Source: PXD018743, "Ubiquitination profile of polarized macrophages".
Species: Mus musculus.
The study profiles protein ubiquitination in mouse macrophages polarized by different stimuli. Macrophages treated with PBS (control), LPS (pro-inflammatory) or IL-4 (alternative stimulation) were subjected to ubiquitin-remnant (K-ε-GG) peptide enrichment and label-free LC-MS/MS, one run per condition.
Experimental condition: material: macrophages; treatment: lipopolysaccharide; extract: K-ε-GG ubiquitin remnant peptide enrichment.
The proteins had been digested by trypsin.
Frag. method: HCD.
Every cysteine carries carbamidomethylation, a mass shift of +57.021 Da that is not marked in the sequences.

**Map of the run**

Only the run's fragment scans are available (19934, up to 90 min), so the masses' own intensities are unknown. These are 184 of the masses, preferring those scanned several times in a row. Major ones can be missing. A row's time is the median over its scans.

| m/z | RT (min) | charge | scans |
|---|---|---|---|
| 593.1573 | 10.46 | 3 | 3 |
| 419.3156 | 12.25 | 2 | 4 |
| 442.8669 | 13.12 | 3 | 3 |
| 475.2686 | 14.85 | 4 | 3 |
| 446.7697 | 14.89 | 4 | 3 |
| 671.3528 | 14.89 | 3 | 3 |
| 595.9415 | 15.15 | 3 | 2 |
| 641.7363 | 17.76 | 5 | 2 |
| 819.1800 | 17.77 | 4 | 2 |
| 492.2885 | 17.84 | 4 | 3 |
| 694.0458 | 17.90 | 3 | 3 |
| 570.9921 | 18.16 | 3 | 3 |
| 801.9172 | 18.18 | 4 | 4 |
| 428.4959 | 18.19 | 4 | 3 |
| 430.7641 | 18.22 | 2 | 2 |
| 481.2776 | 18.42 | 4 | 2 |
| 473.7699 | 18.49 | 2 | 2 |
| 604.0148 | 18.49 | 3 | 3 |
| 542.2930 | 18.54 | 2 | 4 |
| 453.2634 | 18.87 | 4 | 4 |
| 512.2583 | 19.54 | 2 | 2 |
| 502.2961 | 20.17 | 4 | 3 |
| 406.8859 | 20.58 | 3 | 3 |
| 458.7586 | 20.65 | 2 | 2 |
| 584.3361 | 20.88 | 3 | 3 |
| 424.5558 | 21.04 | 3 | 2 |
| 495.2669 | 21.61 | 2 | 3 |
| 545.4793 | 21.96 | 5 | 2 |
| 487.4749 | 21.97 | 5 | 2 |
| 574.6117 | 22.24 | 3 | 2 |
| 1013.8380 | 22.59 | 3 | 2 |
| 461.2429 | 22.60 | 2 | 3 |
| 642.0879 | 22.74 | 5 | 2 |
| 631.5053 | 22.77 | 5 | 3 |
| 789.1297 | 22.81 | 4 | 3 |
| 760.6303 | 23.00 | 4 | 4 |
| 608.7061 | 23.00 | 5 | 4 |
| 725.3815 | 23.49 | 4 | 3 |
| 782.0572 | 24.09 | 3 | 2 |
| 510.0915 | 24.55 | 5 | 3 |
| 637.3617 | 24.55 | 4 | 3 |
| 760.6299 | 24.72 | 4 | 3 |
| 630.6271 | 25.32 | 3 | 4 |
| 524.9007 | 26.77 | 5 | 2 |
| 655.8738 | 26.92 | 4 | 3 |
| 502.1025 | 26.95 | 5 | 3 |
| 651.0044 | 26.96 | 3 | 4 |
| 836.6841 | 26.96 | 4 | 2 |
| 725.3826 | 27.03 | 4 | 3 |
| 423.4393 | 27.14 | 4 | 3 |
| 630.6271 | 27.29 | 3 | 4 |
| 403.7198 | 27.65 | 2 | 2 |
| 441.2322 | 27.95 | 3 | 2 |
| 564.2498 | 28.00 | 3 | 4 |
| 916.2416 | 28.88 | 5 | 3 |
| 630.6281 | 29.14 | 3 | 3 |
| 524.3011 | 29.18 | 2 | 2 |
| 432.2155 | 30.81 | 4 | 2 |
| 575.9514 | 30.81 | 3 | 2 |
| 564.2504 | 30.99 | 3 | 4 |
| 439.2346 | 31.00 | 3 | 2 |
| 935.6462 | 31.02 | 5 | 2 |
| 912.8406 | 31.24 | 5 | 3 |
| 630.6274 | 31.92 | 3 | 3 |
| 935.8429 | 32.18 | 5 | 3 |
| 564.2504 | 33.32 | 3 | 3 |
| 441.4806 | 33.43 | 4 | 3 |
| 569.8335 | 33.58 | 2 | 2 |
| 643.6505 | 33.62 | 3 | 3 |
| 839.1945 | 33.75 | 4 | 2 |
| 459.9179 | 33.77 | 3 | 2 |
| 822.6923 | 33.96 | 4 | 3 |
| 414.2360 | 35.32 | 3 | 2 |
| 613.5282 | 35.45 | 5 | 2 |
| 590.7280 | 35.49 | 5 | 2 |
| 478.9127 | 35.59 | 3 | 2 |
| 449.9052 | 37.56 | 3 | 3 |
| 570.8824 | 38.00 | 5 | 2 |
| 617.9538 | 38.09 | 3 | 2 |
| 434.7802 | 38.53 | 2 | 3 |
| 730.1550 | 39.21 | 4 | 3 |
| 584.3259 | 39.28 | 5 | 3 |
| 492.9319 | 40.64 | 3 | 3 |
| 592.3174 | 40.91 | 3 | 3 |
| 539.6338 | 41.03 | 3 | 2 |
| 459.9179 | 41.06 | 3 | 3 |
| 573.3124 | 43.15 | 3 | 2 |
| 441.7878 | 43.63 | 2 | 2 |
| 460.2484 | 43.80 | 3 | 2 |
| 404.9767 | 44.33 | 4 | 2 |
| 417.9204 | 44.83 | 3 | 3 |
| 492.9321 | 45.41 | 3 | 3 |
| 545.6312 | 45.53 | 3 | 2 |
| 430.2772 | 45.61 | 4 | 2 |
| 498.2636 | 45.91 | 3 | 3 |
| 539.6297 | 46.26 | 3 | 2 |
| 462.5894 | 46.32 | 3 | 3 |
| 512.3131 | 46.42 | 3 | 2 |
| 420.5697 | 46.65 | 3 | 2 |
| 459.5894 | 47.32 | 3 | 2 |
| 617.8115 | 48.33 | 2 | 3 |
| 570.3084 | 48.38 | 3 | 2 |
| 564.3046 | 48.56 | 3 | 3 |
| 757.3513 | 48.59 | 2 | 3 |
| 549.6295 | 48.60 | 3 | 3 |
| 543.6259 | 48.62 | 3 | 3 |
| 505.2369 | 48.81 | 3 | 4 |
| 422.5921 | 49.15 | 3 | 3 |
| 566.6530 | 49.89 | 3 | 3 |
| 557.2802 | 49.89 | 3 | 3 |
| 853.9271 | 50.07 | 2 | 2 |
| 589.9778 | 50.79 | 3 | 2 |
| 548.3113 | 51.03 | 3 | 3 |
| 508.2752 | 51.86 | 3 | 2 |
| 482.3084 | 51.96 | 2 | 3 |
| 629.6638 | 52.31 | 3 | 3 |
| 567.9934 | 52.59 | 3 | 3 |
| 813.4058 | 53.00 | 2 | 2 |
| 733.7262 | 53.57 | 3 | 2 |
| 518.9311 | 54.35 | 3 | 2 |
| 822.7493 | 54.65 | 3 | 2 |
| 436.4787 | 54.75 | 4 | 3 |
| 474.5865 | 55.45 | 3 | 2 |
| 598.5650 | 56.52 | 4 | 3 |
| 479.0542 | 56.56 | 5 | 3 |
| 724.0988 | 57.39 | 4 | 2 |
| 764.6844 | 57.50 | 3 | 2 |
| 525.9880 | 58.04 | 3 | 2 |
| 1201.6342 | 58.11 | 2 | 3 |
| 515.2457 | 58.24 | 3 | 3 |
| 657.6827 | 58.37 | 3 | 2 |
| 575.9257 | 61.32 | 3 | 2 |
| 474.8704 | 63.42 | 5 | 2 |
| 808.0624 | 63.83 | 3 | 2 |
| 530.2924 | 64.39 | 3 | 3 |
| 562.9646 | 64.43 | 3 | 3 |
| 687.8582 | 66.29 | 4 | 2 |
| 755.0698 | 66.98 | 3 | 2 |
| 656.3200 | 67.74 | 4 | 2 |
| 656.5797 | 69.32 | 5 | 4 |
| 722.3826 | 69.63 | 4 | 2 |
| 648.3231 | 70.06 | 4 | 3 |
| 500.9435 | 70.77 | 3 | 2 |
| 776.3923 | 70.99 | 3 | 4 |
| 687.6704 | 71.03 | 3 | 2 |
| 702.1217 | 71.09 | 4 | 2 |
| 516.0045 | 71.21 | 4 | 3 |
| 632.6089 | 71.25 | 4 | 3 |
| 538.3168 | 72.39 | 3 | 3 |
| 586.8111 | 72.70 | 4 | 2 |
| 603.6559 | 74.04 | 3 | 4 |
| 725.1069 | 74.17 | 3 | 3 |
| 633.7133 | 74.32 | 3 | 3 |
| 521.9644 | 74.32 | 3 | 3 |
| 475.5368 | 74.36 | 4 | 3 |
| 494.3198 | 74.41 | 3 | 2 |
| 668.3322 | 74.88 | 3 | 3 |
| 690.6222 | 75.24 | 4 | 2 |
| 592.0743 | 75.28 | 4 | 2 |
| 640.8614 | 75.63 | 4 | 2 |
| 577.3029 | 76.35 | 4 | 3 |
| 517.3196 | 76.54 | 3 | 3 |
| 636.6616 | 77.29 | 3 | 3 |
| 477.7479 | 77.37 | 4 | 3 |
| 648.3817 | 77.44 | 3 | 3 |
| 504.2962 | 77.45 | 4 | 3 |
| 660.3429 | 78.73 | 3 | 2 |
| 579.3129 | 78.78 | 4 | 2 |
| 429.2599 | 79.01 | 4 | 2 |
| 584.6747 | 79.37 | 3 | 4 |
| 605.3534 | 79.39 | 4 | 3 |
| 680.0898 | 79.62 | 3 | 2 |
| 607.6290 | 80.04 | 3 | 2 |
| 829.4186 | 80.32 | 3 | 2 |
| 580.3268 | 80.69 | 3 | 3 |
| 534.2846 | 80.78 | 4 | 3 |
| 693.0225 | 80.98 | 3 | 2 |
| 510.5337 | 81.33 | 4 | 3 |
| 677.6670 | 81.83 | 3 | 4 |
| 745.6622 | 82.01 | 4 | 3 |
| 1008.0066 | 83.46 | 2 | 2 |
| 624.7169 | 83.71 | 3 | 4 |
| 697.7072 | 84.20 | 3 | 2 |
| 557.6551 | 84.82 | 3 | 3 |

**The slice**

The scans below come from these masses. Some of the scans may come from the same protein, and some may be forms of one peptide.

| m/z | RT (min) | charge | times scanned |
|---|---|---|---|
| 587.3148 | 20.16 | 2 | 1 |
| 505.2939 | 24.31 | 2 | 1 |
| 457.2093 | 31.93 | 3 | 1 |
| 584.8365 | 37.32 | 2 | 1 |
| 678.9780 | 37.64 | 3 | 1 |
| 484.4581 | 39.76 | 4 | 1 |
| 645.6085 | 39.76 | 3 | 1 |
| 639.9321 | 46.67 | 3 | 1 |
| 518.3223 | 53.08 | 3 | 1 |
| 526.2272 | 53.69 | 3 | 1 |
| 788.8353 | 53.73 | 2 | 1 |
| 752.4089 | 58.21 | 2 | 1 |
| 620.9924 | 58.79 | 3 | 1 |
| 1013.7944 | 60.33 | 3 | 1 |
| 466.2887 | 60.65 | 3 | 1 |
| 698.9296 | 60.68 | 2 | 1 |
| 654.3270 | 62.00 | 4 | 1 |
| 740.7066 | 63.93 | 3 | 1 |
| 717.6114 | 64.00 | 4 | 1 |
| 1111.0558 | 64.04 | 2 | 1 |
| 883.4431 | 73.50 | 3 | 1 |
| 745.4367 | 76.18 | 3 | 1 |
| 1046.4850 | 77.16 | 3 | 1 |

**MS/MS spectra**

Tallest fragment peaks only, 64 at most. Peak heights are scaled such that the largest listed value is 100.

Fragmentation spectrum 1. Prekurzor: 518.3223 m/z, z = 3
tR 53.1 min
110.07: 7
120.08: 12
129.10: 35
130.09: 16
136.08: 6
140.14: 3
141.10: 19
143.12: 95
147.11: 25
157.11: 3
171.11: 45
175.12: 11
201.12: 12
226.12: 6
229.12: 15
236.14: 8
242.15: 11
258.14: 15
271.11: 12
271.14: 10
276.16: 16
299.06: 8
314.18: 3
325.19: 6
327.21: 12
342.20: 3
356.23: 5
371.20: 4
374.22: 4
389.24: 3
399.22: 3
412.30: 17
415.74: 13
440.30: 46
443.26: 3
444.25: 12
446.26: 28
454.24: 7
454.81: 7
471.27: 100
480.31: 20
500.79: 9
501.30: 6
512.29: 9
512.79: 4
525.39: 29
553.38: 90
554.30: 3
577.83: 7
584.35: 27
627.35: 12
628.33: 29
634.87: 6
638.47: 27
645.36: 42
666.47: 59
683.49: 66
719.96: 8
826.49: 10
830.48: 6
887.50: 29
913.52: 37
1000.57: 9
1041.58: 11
Assignment: RGLLLLK[GG]QAGLEK (0.99)
Labelled peaks: 129.10 -> y1-H2O, 130.09 -> y1-NH3, 147.11 -> y1, 242.15 -> int(AGL), 258.14 -> y2-H2O, 276.16 -> y2, 314.18 -> y6-H2O++, 327.21 -> b3, 389.24 -> y3, 412.30 -> a4, 440.30 -> b4, 444.25 -> y7++, 446.26 -> y4, 454.81 -> b7++, 500.79 -> y8++, 525.39 -> a5, 553.38 -> b5, 627.35 -> y6-H2O, 628.33 -> y6-NH3, 638.47 -> a6, 645.36 -> y6, 666.47 -> b6, 887.50 -> y7, 1000.57 -> y8

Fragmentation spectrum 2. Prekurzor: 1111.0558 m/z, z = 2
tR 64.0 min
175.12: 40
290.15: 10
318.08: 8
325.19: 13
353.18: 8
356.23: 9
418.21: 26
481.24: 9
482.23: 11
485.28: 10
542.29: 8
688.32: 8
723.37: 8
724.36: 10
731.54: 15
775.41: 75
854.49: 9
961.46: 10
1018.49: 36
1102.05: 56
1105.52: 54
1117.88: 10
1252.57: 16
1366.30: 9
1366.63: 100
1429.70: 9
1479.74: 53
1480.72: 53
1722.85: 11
Assignment: QAGLEK[GG]INFSGGEPFLQDR at M+1 (0.99)
Labelled peaks: 175.12 -> y1, 290.15 -> y2, 353.18 -> b4-NH3, 356.23 -> int(K[GG]I), 418.21 -> y3, 481.24 -> b5-H2O, 482.23 -> b5-NH3, 542.29 -> int(GLEK[GG]), 723.37 -> b6-H2O, 724.36 -> b6-NH3, 775.41 -> y6, 854.49 -> b7, 961.46 -> y8, 1018.49 -> y9, 1102.05 -> p-NH3++, 1105.52 -> y10, 1252.57 -> y11, 1366.63 -> y12, 1479.74 -> y13

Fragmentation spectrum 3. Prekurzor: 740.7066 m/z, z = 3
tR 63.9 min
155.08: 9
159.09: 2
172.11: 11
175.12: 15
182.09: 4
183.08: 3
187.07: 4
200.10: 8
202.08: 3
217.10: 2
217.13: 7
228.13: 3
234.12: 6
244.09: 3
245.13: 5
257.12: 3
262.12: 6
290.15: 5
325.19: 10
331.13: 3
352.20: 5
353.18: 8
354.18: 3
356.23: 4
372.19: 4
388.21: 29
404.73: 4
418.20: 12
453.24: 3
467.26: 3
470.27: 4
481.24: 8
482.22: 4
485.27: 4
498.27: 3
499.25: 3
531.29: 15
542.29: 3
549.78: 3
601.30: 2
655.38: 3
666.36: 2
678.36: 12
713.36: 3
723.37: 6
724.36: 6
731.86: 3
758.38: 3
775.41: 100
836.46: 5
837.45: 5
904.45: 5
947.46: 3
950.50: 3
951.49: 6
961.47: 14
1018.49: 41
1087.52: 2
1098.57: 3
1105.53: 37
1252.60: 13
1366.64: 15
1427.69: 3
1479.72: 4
Assignment: QAGLEK[GG]INFSGGEPFLQDR (0.99)
Labelled peaks: 172.11 -> a2, 175.12 -> y1, 182.09 -> b2-H2O, 183.08 -> b2-NH3, 187.07 -> int(GE), 200.10 -> b2, 202.08 -> int(SGG), 217.13 -> int(PF-CO), 228.13 -> int(IN), 234.12 -> int(NF-CO), 244.09 -> int(QD), 245.13 -> int(PF), 257.12 -> b3, 262.12 -> int(NF), 290.15 -> y2, 352.20 -> b4-H2O, 353.18 -> b4-NH3, 354.18 -> int(EK[GG]-H2O), 356.23 -> int(K[GG]I), 372.19 -> int(EK[GG]), 388.21 -> y6++, 418.20 -> y3, 467.26 -> int(LEK[GG]-H2O), 470.27 -> int(K[GG]IN), 481.24 -> y8++, 482.22 -> b5-NH3, 485.27 -> int(LEK[GG]), 499.25 -> b5, 531.29 -> y4, 542.29 -> int(GLEK[GG]), 549.78 -> b9-NH3++, 601.30 -> int(PFLQD), 678.36 -> y5, 723.37 -> b6-H2O, 724.36 -> b6-NH3, 758.38 -> y6-NH3, 775.41 -> y6, 836.46 -> b7-H2O, 837.45 -> b7-NH3, 904.45 -> y7, 950.50 -> b8-H2O, 951.49 -> b8-NH3, 961.47 -> y8, 1018.49 -> y9, 1087.52 -> y10-H2O, 1098.57 -> b9-NH3, 1105.53 -> y10, 1252.60 -> y11, 1366.64 -> y12, 1427.69 -> b13-H2O, 1479.72 -> y13

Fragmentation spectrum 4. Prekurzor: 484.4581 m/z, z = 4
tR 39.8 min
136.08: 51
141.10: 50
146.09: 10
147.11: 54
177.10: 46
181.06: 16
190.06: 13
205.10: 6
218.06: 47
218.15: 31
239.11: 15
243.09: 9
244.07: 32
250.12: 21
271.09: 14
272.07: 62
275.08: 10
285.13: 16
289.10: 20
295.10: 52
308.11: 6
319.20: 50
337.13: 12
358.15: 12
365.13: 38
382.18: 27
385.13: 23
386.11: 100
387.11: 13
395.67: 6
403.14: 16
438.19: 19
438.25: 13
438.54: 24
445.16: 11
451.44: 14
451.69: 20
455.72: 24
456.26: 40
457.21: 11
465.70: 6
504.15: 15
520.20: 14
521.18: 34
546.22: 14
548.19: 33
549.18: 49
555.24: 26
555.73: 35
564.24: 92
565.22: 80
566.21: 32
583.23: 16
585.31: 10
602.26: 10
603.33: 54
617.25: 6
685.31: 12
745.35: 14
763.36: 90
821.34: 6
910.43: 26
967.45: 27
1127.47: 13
Assignment: QCNYK[GG]CGFCFHTAK (0.99)
Labelled peaks: 136.08 -> imm Y, 147.11 -> y1, 177.10 -> int(GF-CO), 190.06 -> int(CG-CO), 205.10 -> int(GF), 218.06 -> int(CG), 218.15 -> y2, 239.11 -> int(HT), 271.09 -> b2-H2O, 272.07 -> b2-NH3, 275.08 -> int(CN), 285.13 -> int(FH), 289.10 -> b2, 308.11 -> int(FC), 319.20 -> y3, 365.13 -> int(CGF), 382.18 -> y6++, 385.13 -> b3-H2O, 386.11 -> b3-NH3, 395.67 -> b5-H2O++, 403.14 -> b3, 438.25 -> y4-H2O, 445.16 -> int(CFH), 455.72 -> y7++, 456.26 -> y4, 457.21 -> y10+++, 548.19 -> b4-H2O, 549.18 -> b4-NH3, 555.24 -> y9-H2O++, 555.73 -> y9-NH3++, 564.24 -> y9++, 566.21 -> b4, 585.31 -> y5-H2O, 603.33 -> y5, 685.31 -> y10++, 745.35 -> y6-H2O, 763.36 -> y6, 910.43 -> y7, 967.45 -> y8, 1127.47 -> y9

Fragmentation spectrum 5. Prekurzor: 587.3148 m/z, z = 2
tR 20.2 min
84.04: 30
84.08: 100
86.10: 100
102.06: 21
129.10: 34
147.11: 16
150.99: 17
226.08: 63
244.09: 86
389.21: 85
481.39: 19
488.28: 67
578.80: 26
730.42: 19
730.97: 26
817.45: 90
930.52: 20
Assignment: ENLSK[GG]VNQK (0.99)
Labelled peaks: 84.04 -> imm E-H2O, 84.08 -> imm K-NH3, 86.10 -> imm L/I, 102.06 -> a1, 129.10 -> y1-H2O, 147.11 -> y1, 226.08 -> b2-H2O, 244.09 -> b2, 389.21 -> y3, 488.28 -> y4, 578.80 -> p-NH3++, 730.42 -> y5, 817.45 -> y6

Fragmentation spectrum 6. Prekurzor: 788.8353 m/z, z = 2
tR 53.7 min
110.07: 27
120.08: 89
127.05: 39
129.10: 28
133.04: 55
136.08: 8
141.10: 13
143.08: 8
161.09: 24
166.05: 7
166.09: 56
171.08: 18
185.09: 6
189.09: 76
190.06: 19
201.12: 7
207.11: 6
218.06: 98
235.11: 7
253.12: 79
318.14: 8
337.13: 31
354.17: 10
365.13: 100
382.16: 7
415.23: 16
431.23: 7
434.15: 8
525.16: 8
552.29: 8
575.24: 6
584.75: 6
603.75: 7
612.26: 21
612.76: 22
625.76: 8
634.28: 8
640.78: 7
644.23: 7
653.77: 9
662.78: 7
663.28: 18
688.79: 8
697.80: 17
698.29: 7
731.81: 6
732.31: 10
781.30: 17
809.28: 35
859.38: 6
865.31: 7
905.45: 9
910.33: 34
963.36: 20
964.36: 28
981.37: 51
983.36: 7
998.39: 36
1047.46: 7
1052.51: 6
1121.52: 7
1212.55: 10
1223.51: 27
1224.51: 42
Assignment: CGFCFHTAK[GG]TSF (0.99)
Labelled peaks: 110.07 -> imm H, 120.08 -> imm F, 133.04 -> a1, 161.09 -> int(TS-CO), 166.09 -> y1, 171.08 -> int(TS-H2O), 189.09 -> int(TS), 190.06 -> a2, 218.06 -> b2, 235.11 -> y2-H2O, 253.12 -> y2, 337.13 -> a3, 354.17 -> y3, 365.13 -> b3, 415.23 -> int(TAK[GG]), 431.23 -> int(K[GG]TS), 525.16 -> b4, 552.29 -> int(HTAK[GG]), 612.26 -> b9++, 612.76 -> b9++ isotope, 653.77 -> b10-H2O++, 662.78 -> b10++, 809.28 -> b6, 905.45 -> y7, 910.33 -> b7, 963.36 -> b8-H2O, 981.37 -> b8, 1052.51 -> y8, 1212.55 -> y9, 1223.51 -> b9

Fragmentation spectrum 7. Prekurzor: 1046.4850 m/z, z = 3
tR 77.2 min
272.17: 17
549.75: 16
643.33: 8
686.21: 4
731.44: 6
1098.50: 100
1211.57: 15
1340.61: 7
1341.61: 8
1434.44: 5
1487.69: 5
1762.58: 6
Assignment: ENDWQTQK[GG]ALSAYFELPENDQGWPR at M+1 (0.90)
Labelled peaks: 272.17 -> y2, 549.75 -> y9++, 643.33 -> y5, 1098.50 -> y9, 1211.57 -> y10, 1340.61 -> y11, 1341.61 -> y11 isotope, 1487.69 -> y12

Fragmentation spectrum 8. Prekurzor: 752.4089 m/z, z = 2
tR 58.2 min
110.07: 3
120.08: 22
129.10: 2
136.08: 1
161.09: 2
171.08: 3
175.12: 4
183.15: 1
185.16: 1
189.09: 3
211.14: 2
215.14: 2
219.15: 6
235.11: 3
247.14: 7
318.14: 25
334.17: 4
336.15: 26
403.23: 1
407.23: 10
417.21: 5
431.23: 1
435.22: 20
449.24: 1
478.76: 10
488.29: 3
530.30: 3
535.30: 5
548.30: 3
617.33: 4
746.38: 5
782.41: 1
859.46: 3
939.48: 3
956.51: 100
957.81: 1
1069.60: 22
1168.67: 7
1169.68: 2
Assignment: TSFVLPLEEAK[GG]R (0.99)
Labelled peaks: 120.08 -> imm F, 161.09 -> a2, 171.08 -> b2-H2O, 175.12 -> y1, 183.15 -> int(LP-CO), 189.09 -> b2, 211.14 -> int(LP), 219.15 -> int(FV-CO), 235.11 -> int(SF), 247.14 -> int(FV), 318.14 -> b3-H2O, 334.17 -> int(SFV), 336.15 -> b3, 407.23 -> a4, 417.21 -> b4-H2O, 435.22 -> b4, 478.76 -> y7++, 488.29 -> y3, 530.30 -> b5-H2O, 535.30 -> y8++, 548.30 -> b5, 617.33 -> y4, 746.38 -> y5, 859.46 -> y6, 939.48 -> y7-NH3, 956.51 -> y7, 1069.60 -> y8, 1168.67 -> y9

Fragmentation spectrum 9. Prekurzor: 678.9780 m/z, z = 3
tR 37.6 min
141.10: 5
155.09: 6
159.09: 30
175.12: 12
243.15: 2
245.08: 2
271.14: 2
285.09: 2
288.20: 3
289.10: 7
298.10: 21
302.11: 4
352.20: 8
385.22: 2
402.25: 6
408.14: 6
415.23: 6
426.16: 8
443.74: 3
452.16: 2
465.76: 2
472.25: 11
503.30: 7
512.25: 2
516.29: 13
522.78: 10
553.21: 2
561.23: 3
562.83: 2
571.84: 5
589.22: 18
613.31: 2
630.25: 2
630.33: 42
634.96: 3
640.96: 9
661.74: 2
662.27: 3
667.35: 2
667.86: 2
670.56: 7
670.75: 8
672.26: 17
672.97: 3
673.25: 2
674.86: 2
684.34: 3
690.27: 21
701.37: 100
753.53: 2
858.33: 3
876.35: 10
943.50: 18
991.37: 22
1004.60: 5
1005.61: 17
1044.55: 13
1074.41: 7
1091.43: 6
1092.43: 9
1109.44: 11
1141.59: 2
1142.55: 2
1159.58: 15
Assignment: HCQYTWDTK[GG]ANNNLR (0.99)
Labelled peaks: 159.09 -> imm W, 175.12 -> y1, 288.20 -> y2, 289.10 -> int(CQ), 298.10 -> b2, 302.11 -> int(WD), 385.22 -> y3-NH3, 402.25 -> y3, 408.14 -> b3-H2O, 415.23 -> int(TK[GG]A), 426.16 -> b3, 452.16 -> int(CQY), 472.25 -> y7++, 516.29 -> y4, 522.78 -> y8++, 553.21 -> int(CQYT), 589.22 -> b4, 613.31 -> y5-NH3, 630.33 -> y5, 662.27 -> a5, 672.26 -> b5-H2O, 672.97 -> p-H2O+++, 673.25 -> b5-NH3, 684.34 -> y6-NH3, 690.27 -> b5, 701.37 -> y6, 858.33 -> b6-H2O, 876.35 -> b6, 943.50 -> y7, 991.37 -> b7, 1044.55 -> y8, 1074.41 -> b8-H2O, 1092.43 -> b8, 1142.55 -> y9-NH3, 1159.58 -> y9

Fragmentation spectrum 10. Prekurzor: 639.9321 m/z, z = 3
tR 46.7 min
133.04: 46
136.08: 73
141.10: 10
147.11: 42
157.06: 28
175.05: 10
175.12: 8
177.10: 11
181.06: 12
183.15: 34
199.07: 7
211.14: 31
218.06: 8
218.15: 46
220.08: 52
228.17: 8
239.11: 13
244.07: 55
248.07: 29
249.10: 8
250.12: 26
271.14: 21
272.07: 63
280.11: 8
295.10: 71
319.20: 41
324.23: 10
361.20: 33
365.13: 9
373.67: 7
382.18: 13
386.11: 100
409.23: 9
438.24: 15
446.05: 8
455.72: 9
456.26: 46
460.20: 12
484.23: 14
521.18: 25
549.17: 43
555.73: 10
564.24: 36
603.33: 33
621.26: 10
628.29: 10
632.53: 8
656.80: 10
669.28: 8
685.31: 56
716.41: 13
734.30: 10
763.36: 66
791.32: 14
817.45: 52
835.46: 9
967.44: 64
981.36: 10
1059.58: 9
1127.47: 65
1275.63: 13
Against scan 4, this peptide measures about 17.03 Da lighter. Recurring here: scan 4's y5, y6, y6++, y7++, y8, y9, y9++ and y10++. Shifted by that mass: that scan's b2 to 272.07, b3 to 386.11, b4 to 549.17.
Assignment: [Gln->pyro-Glu]-QCNYK[GG]CGFCFHTAK (0.99)
Labelled peaks: 133.04 -> imm C(cam), 136.08 -> imm Y, 147.11 -> y1, 218.06 -> int(CG), 218.15 -> y2, 239.11 -> int(HT), 244.07 -> a2, 272.07 -> b2, 319.20 -> y3, 365.13 -> int(CGF), 373.67 -> y6-NH3++, 382.18 -> y6++, 386.11 -> b3, 438.24 -> y4-H2O, 455.72 -> y7++, 456.26 -> y4, 460.20 -> int(K[GG]CG), 484.23 -> y8++, 521.18 -> a4, 549.17 -> b4, 555.73 -> y9-NH3++, 564.24 -> y9++, 603.33 -> y5, 685.31 -> y10++, 763.36 -> y6, 791.32 -> b5, 967.44 -> y8, 1127.47 -> y9

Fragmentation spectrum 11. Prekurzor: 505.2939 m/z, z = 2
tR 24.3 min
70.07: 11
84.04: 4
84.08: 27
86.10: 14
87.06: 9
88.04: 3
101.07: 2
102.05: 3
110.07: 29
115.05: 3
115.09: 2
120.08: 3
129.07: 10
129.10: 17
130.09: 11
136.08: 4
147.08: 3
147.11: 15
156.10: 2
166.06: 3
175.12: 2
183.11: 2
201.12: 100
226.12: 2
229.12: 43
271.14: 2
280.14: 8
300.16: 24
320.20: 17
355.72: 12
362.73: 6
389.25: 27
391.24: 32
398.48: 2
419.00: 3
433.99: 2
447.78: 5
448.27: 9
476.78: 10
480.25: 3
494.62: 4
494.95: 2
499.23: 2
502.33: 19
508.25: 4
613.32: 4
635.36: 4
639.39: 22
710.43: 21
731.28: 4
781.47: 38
Assignment: DIAAHIK[GG]K (0.99)
Labelled peaks: 84.08 -> imm K-NH3, 86.10 -> imm L/I, 88.04 -> a1, 110.07 -> imm H, 129.10 -> y1-H2O, 130.09 -> y1-NH3, 147.11 -> y1, 201.12 -> a2, 229.12 -> b2, 280.14 -> int(AAH), 300.16 -> b3, 320.20 -> y4++, 355.72 -> y5++, 389.25 -> y2, 391.24 -> y6++, 447.78 -> y7++, 480.25 -> a5, 502.33 -> y3, 508.25 -> b5, 639.39 -> y4, 710.43 -> y5, 781.47 -> y6

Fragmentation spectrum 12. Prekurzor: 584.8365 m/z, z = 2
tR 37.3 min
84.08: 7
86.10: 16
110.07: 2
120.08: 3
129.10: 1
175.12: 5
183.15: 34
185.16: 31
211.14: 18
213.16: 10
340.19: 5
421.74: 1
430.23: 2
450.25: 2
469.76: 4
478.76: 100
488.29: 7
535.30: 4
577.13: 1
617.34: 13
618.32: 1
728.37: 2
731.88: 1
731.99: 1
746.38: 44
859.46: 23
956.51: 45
Relative to scan 8, the neutral mass is about 335.14 Da lighter. The peaks in common include scan 8's y1, y3, y4, y5, y6, y7, y7++ and y8++. Moved by the same mass: scan 8's b5 to 213.16 (b2 here).
Assignment: VLPLEEAK[GG]R (0.99)
Labelled peaks: 86.10 -> imm L/I, 175.12 -> y1, 183.15 -> int(LP-CO), 185.16 -> a2, 211.14 -> int(LP), 213.16 -> b2, 340.19 -> int(PLE), 430.23 -> y6++, 469.76 -> y7-H2O++, 478.76 -> y7++, 488.29 -> y3, 535.30 -> y8++, 617.34 -> y4, 728.37 -> y5-H2O, 746.38 -> y5, 859.46 -> y6, 956.51 -> y7

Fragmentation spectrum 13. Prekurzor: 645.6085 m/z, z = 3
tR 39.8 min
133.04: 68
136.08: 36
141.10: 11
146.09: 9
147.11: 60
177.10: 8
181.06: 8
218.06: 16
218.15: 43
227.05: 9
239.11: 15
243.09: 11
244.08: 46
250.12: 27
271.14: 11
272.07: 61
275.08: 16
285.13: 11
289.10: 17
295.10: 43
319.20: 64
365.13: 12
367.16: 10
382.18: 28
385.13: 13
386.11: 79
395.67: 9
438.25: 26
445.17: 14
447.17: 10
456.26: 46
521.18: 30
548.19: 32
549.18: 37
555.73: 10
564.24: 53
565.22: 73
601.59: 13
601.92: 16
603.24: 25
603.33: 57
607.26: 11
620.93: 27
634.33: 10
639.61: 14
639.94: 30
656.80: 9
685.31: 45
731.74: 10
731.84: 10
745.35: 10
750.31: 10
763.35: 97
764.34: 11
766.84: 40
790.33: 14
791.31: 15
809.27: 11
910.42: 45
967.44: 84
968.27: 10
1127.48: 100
The same neutral mass as scan 4, at another charge and at about the same time. Recurring here: scan 4's y5, y6, y6++, y7, y8, y9, y9++ and y10++.
Assignment: QCNYK[GG]CGFCFHTAK (0.99)
Labelled peaks: 133.04 -> imm C(cam), 136.08 -> imm Y, 147.11 -> y1, 218.06 -> int(CG), 218.15 -> y2, 239.11 -> int(HT), 272.07 -> b2-NH3, 275.08 -> int(CN), 285.13 -> int(FH), 289.10 -> b2, 319.20 -> y3, 365.13 -> int(CGF), 382.18 -> y6++, 385.13 -> b3-H2O, 386.11 -> b3-NH3, 395.67 -> b5-H2O++, 438.25 -> y4-H2O, 445.17 -> int(CFH), 456.26 -> y4, 548.19 -> b4-H2O, 549.18 -> b4-NH3, 555.73 -> y9-NH3++, 564.24 -> y9++, 603.33 -> y5, 607.26 -> int(K[GG]CGF), 639.61 -> p-H2O+++, 639.94 -> p-NH3+++, 685.31 -> y10++, 745.35 -> y6-H2O, 763.35 -> y6, 766.84 -> y11++, 790.33 -> b5-H2O, 791.31 -> b5-NH3, 910.42 -> y7, 967.44 -> y8, 1127.48 -> y9

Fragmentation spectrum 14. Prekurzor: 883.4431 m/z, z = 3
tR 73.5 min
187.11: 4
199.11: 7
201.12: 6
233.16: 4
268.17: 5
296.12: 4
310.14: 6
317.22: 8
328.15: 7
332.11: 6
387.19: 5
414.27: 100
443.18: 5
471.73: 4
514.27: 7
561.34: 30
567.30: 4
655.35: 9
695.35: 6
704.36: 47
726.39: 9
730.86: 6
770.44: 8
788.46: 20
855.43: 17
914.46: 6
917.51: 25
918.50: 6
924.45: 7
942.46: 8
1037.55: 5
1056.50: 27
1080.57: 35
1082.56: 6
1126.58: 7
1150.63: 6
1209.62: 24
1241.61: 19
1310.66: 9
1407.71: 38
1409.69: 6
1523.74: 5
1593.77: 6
Assignment: VNQK[GG]AAESLADPTEYENLFPGLK (0.99)
Labelled peaks: 199.11 -> int(PT), 201.12 -> int(SL), 268.17 -> int(PGL), 310.14 -> int(PTE-H2O), 317.22 -> y3, 328.15 -> int(PTE), 387.19 -> int(SLAD), 414.27 -> y4, 471.73 -> b8++, 561.34 -> y5, 655.35 -> b5, 695.35 -> y12-H2O++, 704.36 -> y12++, 726.39 -> b6, 788.46 -> y7, 855.43 -> b7, 917.51 -> y8, 924.45 -> b8-H2O, 942.46 -> b8, 1080.57 -> y9, 1126.58 -> b10, 1209.62 -> y10, 1241.61 -> b11, 1310.66 -> y11, 1407.71 -> y12, 1593.77 -> y14

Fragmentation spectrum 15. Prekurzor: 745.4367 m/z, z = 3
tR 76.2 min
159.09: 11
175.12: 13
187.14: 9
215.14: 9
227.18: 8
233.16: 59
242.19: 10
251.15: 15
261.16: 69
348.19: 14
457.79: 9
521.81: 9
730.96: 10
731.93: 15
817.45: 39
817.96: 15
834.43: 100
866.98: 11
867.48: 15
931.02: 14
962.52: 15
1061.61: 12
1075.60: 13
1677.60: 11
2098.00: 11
Assignment: IFIKVFPSQVLKPFLENSK (0.90)
Labelled peaks: 233.16 -> a2, 261.16 -> b2, 348.19 -> y3, 457.79 -> b8-H2O++, 521.81 -> b9-H2O++, 817.45 -> y14++, 834.43 -> y7, 866.98 -> y15++, 867.48 -> y15++ isotope, 931.02 -> y16++, 962.52 -> y8, 1075.60 -> y9

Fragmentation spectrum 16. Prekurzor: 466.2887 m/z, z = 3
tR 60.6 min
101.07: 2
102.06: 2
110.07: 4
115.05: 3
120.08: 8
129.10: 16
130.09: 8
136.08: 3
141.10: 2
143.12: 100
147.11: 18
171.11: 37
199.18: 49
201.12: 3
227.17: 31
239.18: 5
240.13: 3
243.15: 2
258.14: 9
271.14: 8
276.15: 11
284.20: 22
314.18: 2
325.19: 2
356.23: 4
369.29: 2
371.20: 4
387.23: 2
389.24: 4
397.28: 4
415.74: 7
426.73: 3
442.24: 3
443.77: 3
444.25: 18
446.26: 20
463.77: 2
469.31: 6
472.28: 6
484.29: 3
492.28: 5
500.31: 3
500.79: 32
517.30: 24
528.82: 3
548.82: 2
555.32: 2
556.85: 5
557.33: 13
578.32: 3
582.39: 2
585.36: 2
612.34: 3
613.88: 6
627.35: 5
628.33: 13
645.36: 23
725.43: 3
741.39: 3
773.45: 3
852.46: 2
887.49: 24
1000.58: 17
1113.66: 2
Compared with scan 1, this peptide measures about 156.10 Da lighter. Shared peaks include that scan's y2, y3, y4, y6, y7, y7++, y8 and y8++. Moved by the same mass: scan 1's b3 to 171.11 (b2 here), b4 to 284.20 (b3 here), b5 to 397.28 (b4 here).
Assignment: GLLLLK[GG]QAGLEK (0.99)
Labelled peaks: 101.07 -> imm Q, 102.06 -> imm E, 129.10 -> y1-H2O, 130.09 -> y1-NH3, 143.12 -> a2, 147.11 -> y1, 171.11 -> b2, 199.18 -> int(LL-CO), 227.17 -> int(LL), 258.14 -> y2-H2O, 276.15 -> y2, 284.20 -> b3, 314.18 -> y6-H2O++, 356.23 -> int(LK[GG]), 369.29 -> a4, 371.20 -> int(K[GG]Q), 389.24 -> y3, 397.28 -> b4, 442.24 -> int(K[GG]QA), 444.25 -> y7++, 446.26 -> y4, 469.31 -> int(LLK[GG]), 484.29 -> int(LK[GG]Q), 492.28 -> y8-NH3++, 500.79 -> y8++, 517.30 -> y5, 548.82 -> y9-NH3++, 555.32 -> int(LK[GG]QA), 557.33 -> y9++, 613.88 -> y10++, 627.35 -> y6-H2O, 628.33 -> y6-NH3, 645.36 -> y6, 887.49 -> y7, 1000.58 -> y8, 1113.66 -> y9

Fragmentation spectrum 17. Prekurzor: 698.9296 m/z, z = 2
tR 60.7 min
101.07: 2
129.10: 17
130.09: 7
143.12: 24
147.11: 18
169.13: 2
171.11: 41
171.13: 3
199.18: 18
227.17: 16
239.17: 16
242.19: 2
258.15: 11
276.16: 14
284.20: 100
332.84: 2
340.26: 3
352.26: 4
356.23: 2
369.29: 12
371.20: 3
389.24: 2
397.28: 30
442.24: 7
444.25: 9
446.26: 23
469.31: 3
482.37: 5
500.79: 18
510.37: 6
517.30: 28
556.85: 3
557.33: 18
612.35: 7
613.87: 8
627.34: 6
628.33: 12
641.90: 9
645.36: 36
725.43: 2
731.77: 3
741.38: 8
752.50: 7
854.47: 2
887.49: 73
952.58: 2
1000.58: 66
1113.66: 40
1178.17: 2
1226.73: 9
Same neutral mass as scan 16, in a different charge state and at about the same time. Recurring here: scan 16's y6, y7, y7++, y8, y8++, y9, y9++ and y10++.
Assignment: GLLLLK[GG]QAGLEK (0.99)
Labelled peaks: 101.07 -> imm Q, 129.10 -> y1-H2O, 130.09 -> y1-NH3, 143.12 -> a2, 147.11 -> y1, 171.11 -> b2, 199.18 -> int(LL-CO), 227.17 -> int(LL), 258.15 -> y2-H2O, 276.16 -> y2, 284.20 -> b3, 340.26 -> int(LLL), 356.23 -> int(LK[GG]), 369.29 -> a4, 389.24 -> y3, 397.28 -> b4, 442.24 -> int(K[GG]QA), 444.25 -> y7++, 446.26 -> y4, 469.31 -> int(LLK[GG]), 482.37 -> a5, 500.79 -> y8++, 510.37 -> b5, 517.30 -> y5, 557.33 -> y9++, 613.87 -> y10++, 627.34 -> y6-H2O, 628.33 -> y6-NH3, 645.36 -> y6, 752.50 -> b6, 887.49 -> y7, 1000.58 -> y8, 1113.66 -> y9

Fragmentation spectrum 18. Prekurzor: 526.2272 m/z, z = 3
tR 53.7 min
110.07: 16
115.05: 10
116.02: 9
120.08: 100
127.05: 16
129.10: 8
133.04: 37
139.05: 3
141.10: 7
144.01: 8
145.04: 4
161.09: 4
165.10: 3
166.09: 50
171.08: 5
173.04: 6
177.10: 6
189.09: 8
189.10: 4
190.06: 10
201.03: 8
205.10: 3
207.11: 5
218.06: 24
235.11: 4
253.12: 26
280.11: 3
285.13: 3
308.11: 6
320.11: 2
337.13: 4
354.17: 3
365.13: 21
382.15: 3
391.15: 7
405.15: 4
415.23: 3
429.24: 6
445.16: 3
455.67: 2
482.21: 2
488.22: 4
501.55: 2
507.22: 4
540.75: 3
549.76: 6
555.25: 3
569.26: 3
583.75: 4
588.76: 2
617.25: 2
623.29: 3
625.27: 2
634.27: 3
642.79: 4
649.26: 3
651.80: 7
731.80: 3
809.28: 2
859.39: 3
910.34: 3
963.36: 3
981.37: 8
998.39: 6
Same neutral mass as scan 6, in a different charge state and at about the same time. Recurring here: that scan's b2, b3, b6, b7, b8, y1, y2 and y3.
Assignment: CGFCFHTAK[GG]TSF (0.99)
Labelled peaks: 110.07 -> imm H, 120.08 -> imm F, 133.04 -> a1, 161.09 -> int(TS-CO), 166.09 -> y1, 171.08 -> int(TS-H2O), 177.10 -> int(GF-CO), 189.09 -> int(TS), 190.06 -> a2, 205.10 -> int(GF), 218.06 -> b2, 235.11 -> y2-H2O, 253.12 -> y2, 280.11 -> int(FC-CO), 285.13 -> int(FH), 308.11 -> int(FC), 337.13 -> a3, 354.17 -> y3, 365.13 -> b3, 405.15 -> b6++, 415.23 -> int(TAK[GG]), 445.16 -> int(CFH), 455.67 -> b7++, 809.28 -> b6, 910.34 -> b7, 963.36 -> b8-H2O, 981.37 -> b8

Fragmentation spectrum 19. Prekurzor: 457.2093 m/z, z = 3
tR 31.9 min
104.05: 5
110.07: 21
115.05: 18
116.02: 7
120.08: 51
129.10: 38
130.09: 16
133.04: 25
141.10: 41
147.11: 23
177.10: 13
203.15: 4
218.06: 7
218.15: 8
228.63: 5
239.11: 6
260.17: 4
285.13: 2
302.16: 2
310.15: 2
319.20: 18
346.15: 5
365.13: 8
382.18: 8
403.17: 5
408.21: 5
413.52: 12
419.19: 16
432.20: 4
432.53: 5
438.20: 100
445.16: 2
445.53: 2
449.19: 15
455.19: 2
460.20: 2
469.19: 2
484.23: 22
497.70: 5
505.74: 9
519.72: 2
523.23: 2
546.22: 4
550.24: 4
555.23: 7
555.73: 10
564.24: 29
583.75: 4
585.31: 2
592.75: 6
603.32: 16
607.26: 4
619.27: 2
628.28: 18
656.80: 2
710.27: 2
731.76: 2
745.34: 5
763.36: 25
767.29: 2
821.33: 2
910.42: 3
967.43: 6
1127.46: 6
Relative to scan 4, the neutral mass is about 565.20 Da lighter. Shared peaks include scan 4's y2, y3, y5, y6, y6++, y7, y8 and y9++.
Assignment: K[GG]CGFCFHTAK (0.99)
Labelled peaks: 110.07 -> imm H, 120.08 -> imm F, 129.10 -> y1-H2O, 130.09 -> y1-NH3, 133.04 -> imm C(cam), 147.11 -> y1, 218.06 -> int(CG), 218.15 -> y2, 228.63 -> y4++, 239.11 -> int(HT), 285.13 -> int(FH), 302.16 -> y5++, 310.15 -> int(HTA), 319.20 -> y3, 365.13 -> int(CGF), 382.18 -> y6++, 403.17 -> b2, 432.20 -> a3, 445.16 -> int(CFH), 460.20 -> b3, 484.23 -> y8++, 555.23 -> y9-H2O++, 555.73 -> y9-NH3++, 564.24 -> y9++, 585.31 -> y5-H2O, 603.32 -> y5, 607.26 -> b4, 745.34 -> y6-H2O, 763.36 -> y6, 767.29 -> b5, 910.42 -> y7, 967.43 -> y8

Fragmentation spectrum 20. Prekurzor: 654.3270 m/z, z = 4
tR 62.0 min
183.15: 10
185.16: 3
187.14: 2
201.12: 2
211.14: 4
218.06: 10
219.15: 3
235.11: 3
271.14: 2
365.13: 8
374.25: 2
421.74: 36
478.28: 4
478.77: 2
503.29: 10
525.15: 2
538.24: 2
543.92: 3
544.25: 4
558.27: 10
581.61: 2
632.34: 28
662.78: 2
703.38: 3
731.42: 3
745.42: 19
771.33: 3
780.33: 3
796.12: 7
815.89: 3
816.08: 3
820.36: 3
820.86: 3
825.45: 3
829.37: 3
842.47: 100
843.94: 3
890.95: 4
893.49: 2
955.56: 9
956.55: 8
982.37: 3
Assignment: CGFCFHTAK[GG]TSFVLPLEEAKR at M+2 (0.99)
Labelled peaks: 183.15 -> int(LP-CO), 211.14 -> int(LP), 218.06 -> b2, 235.11 -> int(SF), 365.13 -> b3, 374.25 -> y3, 421.74 -> y7++, 478.28 -> y8++, 503.29 -> y4, 525.15 -> b4, 632.34 -> y5, 662.78 -> b10++, 745.42 -> y6, 771.33 -> b12-NH3++, 820.36 -> b13-H2O++, 820.86 -> b13-NH3++, 825.45 -> y7-NH3, 829.37 -> b13++, 842.47 -> y7, 893.49 -> y15-H2O++, 955.56 -> y8

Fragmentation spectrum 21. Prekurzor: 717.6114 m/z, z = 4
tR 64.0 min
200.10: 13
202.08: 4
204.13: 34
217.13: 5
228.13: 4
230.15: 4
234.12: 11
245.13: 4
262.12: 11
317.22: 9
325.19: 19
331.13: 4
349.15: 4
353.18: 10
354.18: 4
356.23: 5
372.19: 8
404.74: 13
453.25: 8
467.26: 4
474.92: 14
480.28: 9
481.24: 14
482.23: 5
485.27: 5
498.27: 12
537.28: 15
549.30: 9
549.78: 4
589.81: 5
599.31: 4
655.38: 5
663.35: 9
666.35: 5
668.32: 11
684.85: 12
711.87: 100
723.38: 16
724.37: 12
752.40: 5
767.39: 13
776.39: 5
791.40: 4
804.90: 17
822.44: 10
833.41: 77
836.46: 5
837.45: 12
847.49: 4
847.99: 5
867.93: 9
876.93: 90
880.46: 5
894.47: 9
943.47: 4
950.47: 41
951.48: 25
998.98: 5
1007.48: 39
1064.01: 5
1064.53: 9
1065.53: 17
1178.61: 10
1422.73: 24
Relative to scan 3, this peptide measures about 647.32 Da heavier. The peaks in common include scan 3's b2. Shifted by that mass, divided by the ion's charge: scan 3's y1 to 822.44 (y7 here), y3 to 1065.53 (y9 here), y4 to 1178.61 (y10 here), y6 to 1422.73 (y12 here), y6++ to 711.87 (y12++ here).
Assignment: QAGLEK[GG]INFSGGEPFLQDRGEYLGK (0.99)
Labelled peaks: 200.10 -> b2, 202.08 -> int(SGG), 204.13 -> y2, 217.13 -> int(PF-CO), 228.13 -> int(IN), 234.12 -> int(NF-CO), 245.13 -> int(PF), 262.12 -> int(NF), 317.22 -> y3, 331.13 -> int(SGGE), 349.15 -> int(NFS), 353.18 -> b4-NH3, 354.18 -> int(EK[GG]-H2O), 356.23 -> int(K[GG]I), 372.19 -> int(EK[GG]), 467.26 -> int(LEK[GG]-H2O), 474.92 -> y12+++, 480.28 -> y4, 481.24 -> b5-H2O, 485.27 -> int(LEK[GG]), 549.30 -> b9-H2O++, 549.78 -> b9-NH3++, 589.81 -> y10++, 599.31 -> int(EK[GG]IN), 663.35 -> y11++, 711.87 -> y12++, 723.38 -> b6-H2O, 724.37 -> b6-NH3, 767.39 -> y13-H2O++, 776.39 -> y13++, 804.90 -> y14++, 822.44 -> y7, 833.41 -> y15++, 836.46 -> b7-H2O, 837.45 -> b7-NH3, 867.93 -> y16-H2O++, 876.93 -> y16++, 950.47 -> y17++, 951.48 -> b8-NH3, 998.98 -> y18-NH3++, 1007.48 -> y18++, 1065.53 -> y9, 1178.61 -> y10, 1422.73 -> y12

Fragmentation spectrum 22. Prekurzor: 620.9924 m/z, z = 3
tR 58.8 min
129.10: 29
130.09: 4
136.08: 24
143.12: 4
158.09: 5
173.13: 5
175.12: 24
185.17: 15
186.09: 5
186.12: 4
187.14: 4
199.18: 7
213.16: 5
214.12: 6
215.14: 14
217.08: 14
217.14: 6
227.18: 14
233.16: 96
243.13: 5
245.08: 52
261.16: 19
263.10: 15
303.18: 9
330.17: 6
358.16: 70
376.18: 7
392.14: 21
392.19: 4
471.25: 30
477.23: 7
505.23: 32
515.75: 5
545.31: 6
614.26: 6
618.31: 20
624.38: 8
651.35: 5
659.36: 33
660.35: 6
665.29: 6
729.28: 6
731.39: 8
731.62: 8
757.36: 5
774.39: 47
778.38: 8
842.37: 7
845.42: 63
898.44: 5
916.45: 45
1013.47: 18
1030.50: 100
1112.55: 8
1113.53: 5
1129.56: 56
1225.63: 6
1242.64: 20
Assignment: none found

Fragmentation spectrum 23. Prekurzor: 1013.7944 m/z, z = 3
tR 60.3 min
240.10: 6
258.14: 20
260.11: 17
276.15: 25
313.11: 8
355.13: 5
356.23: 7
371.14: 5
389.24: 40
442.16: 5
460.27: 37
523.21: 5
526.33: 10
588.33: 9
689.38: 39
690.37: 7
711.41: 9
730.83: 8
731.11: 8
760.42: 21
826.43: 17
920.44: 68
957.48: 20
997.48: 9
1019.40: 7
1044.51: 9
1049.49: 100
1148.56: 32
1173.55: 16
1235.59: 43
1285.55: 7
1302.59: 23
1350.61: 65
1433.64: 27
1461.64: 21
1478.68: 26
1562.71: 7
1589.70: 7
Assignment: AVIK[GG]NADMSEEMQQDSVECATQALEK (0.99)
Labelled peaks: 258.14 -> y2-H2O, 260.11 -> int(MQ), 276.15 -> y2, 356.23 -> int(IK[GG]), 389.24 -> y3, 460.27 -> y4, 526.33 -> b4, 588.33 -> y5, 689.38 -> y6, 711.41 -> b6, 730.83 -> y13-H2O++, 760.42 -> y7, 826.43 -> b7, 920.44 -> y8, 957.48 -> b8, 1044.51 -> b9, 1049.49 -> y9, 1148.56 -> y10, 1173.55 -> b10, 1235.59 -> y11, 1302.59 -> b11, 1350.61 -> y12, 1433.64 -> b12, 1461.64 -> y13-NH3, 1478.68 -> y13, 1589.70 -> y14-NH3

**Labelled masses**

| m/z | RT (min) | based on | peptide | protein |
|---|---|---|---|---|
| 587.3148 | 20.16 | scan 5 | ENLSK[GG]VNQK | Copb2 |
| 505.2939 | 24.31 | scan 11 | DIAAHIK[GG]K | Dynll1 |
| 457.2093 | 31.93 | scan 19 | K[GG]CGFCFHTAK | Rsad2 |
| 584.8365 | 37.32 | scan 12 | VLPLEEAK[GG]R | Rsad2 |
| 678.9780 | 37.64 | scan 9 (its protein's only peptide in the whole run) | HCQYTWDTK[GG]ANNNLR | Tdp2 (rests on one peptide) |
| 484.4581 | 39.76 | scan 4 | QCNYK[GG]CGFCFHTAK | Rsad2 |
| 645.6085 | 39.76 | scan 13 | QCNYK[GG]CGFCFHTAK | Rsad2 |
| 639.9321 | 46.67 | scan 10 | [Gln->pyro-Glu]-QCNYK[GG]CGFCFHTAK | Rsad2 |
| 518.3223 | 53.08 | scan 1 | RGLLLLK[GG]QAGLEK | Rsad2 |
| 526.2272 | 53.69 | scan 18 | CGFCFHTAK[GG]TSF | Rsad2 |
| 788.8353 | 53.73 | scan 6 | CGFCFHTAK[GG]TSF | Rsad2 |
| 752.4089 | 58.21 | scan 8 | TSFVLPLEEAK[GG]R | Rsad2 |
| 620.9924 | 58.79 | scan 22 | unassigned | - |
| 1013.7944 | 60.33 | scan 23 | AVIK[GG]NADMSEEMQQDSVECATQALEK | Dynll1 |
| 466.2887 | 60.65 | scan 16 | GLLLLK[GG]QAGLEK | Rsad2 |
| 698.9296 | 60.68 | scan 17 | GLLLLK[GG]QAGLEK | Rsad2 |
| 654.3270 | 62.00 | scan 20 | CGFCFHTAK[GG]TSFVLPLEEAKR at M+2 | Rsad2 |
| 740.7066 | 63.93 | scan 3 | QAGLEK[GG]INFSGGEPFLQDR | Rsad2 |
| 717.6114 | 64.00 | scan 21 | QAGLEK[GG]INFSGGEPFLQDRGEYLGK | Rsad2 |
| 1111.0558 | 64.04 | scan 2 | QAGLEK[GG]INFSGGEPFLQDR at M+1 | Rsad2 |
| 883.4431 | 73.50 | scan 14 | VNQK[GG]AAESLADPTEYENLFPGLK | Copb2 |
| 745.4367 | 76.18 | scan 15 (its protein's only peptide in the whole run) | IFIKVFPSQVLKPFLENSK | Mrpl10 (rests on one peptide) |
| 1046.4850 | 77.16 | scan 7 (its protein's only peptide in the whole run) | ENDWQTQK[GG]ALSAYFELPENDQGWPR at M+1 | Tdp2 (rests on one peptide) |

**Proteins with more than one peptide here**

- Scans 1, 2, 3, 4, 6, 8, 10, 12, 13, 16, 17, 18, 19, 20 and 21: 10 peptides of S-adenosylmethionine-dependent nucleotide dehydratase RSAD2 (Rsad2, Q8CBB9). These scans cover residues 83-139 of its 362 residues.
- Scans 5 and 14: 2 peptides of Coatomer subunit beta' (Copb2, O55029). These scans cover residues 775-802 of its 905 residues.
- Scans 7 and 9: 2 peptides of Tyrosyl-DNA phosphodiesterase 2 (Tdp2, Q9JJX7). These scans cover residues 60-84 and 302-316 of its 370 residues.
- Scans 11 and 23: 2 peptides of Dynein light chain 1, cytoplasmic (Dynll1, P63168). These scans cover residues 6-31 and 37-44 of its 89 residues.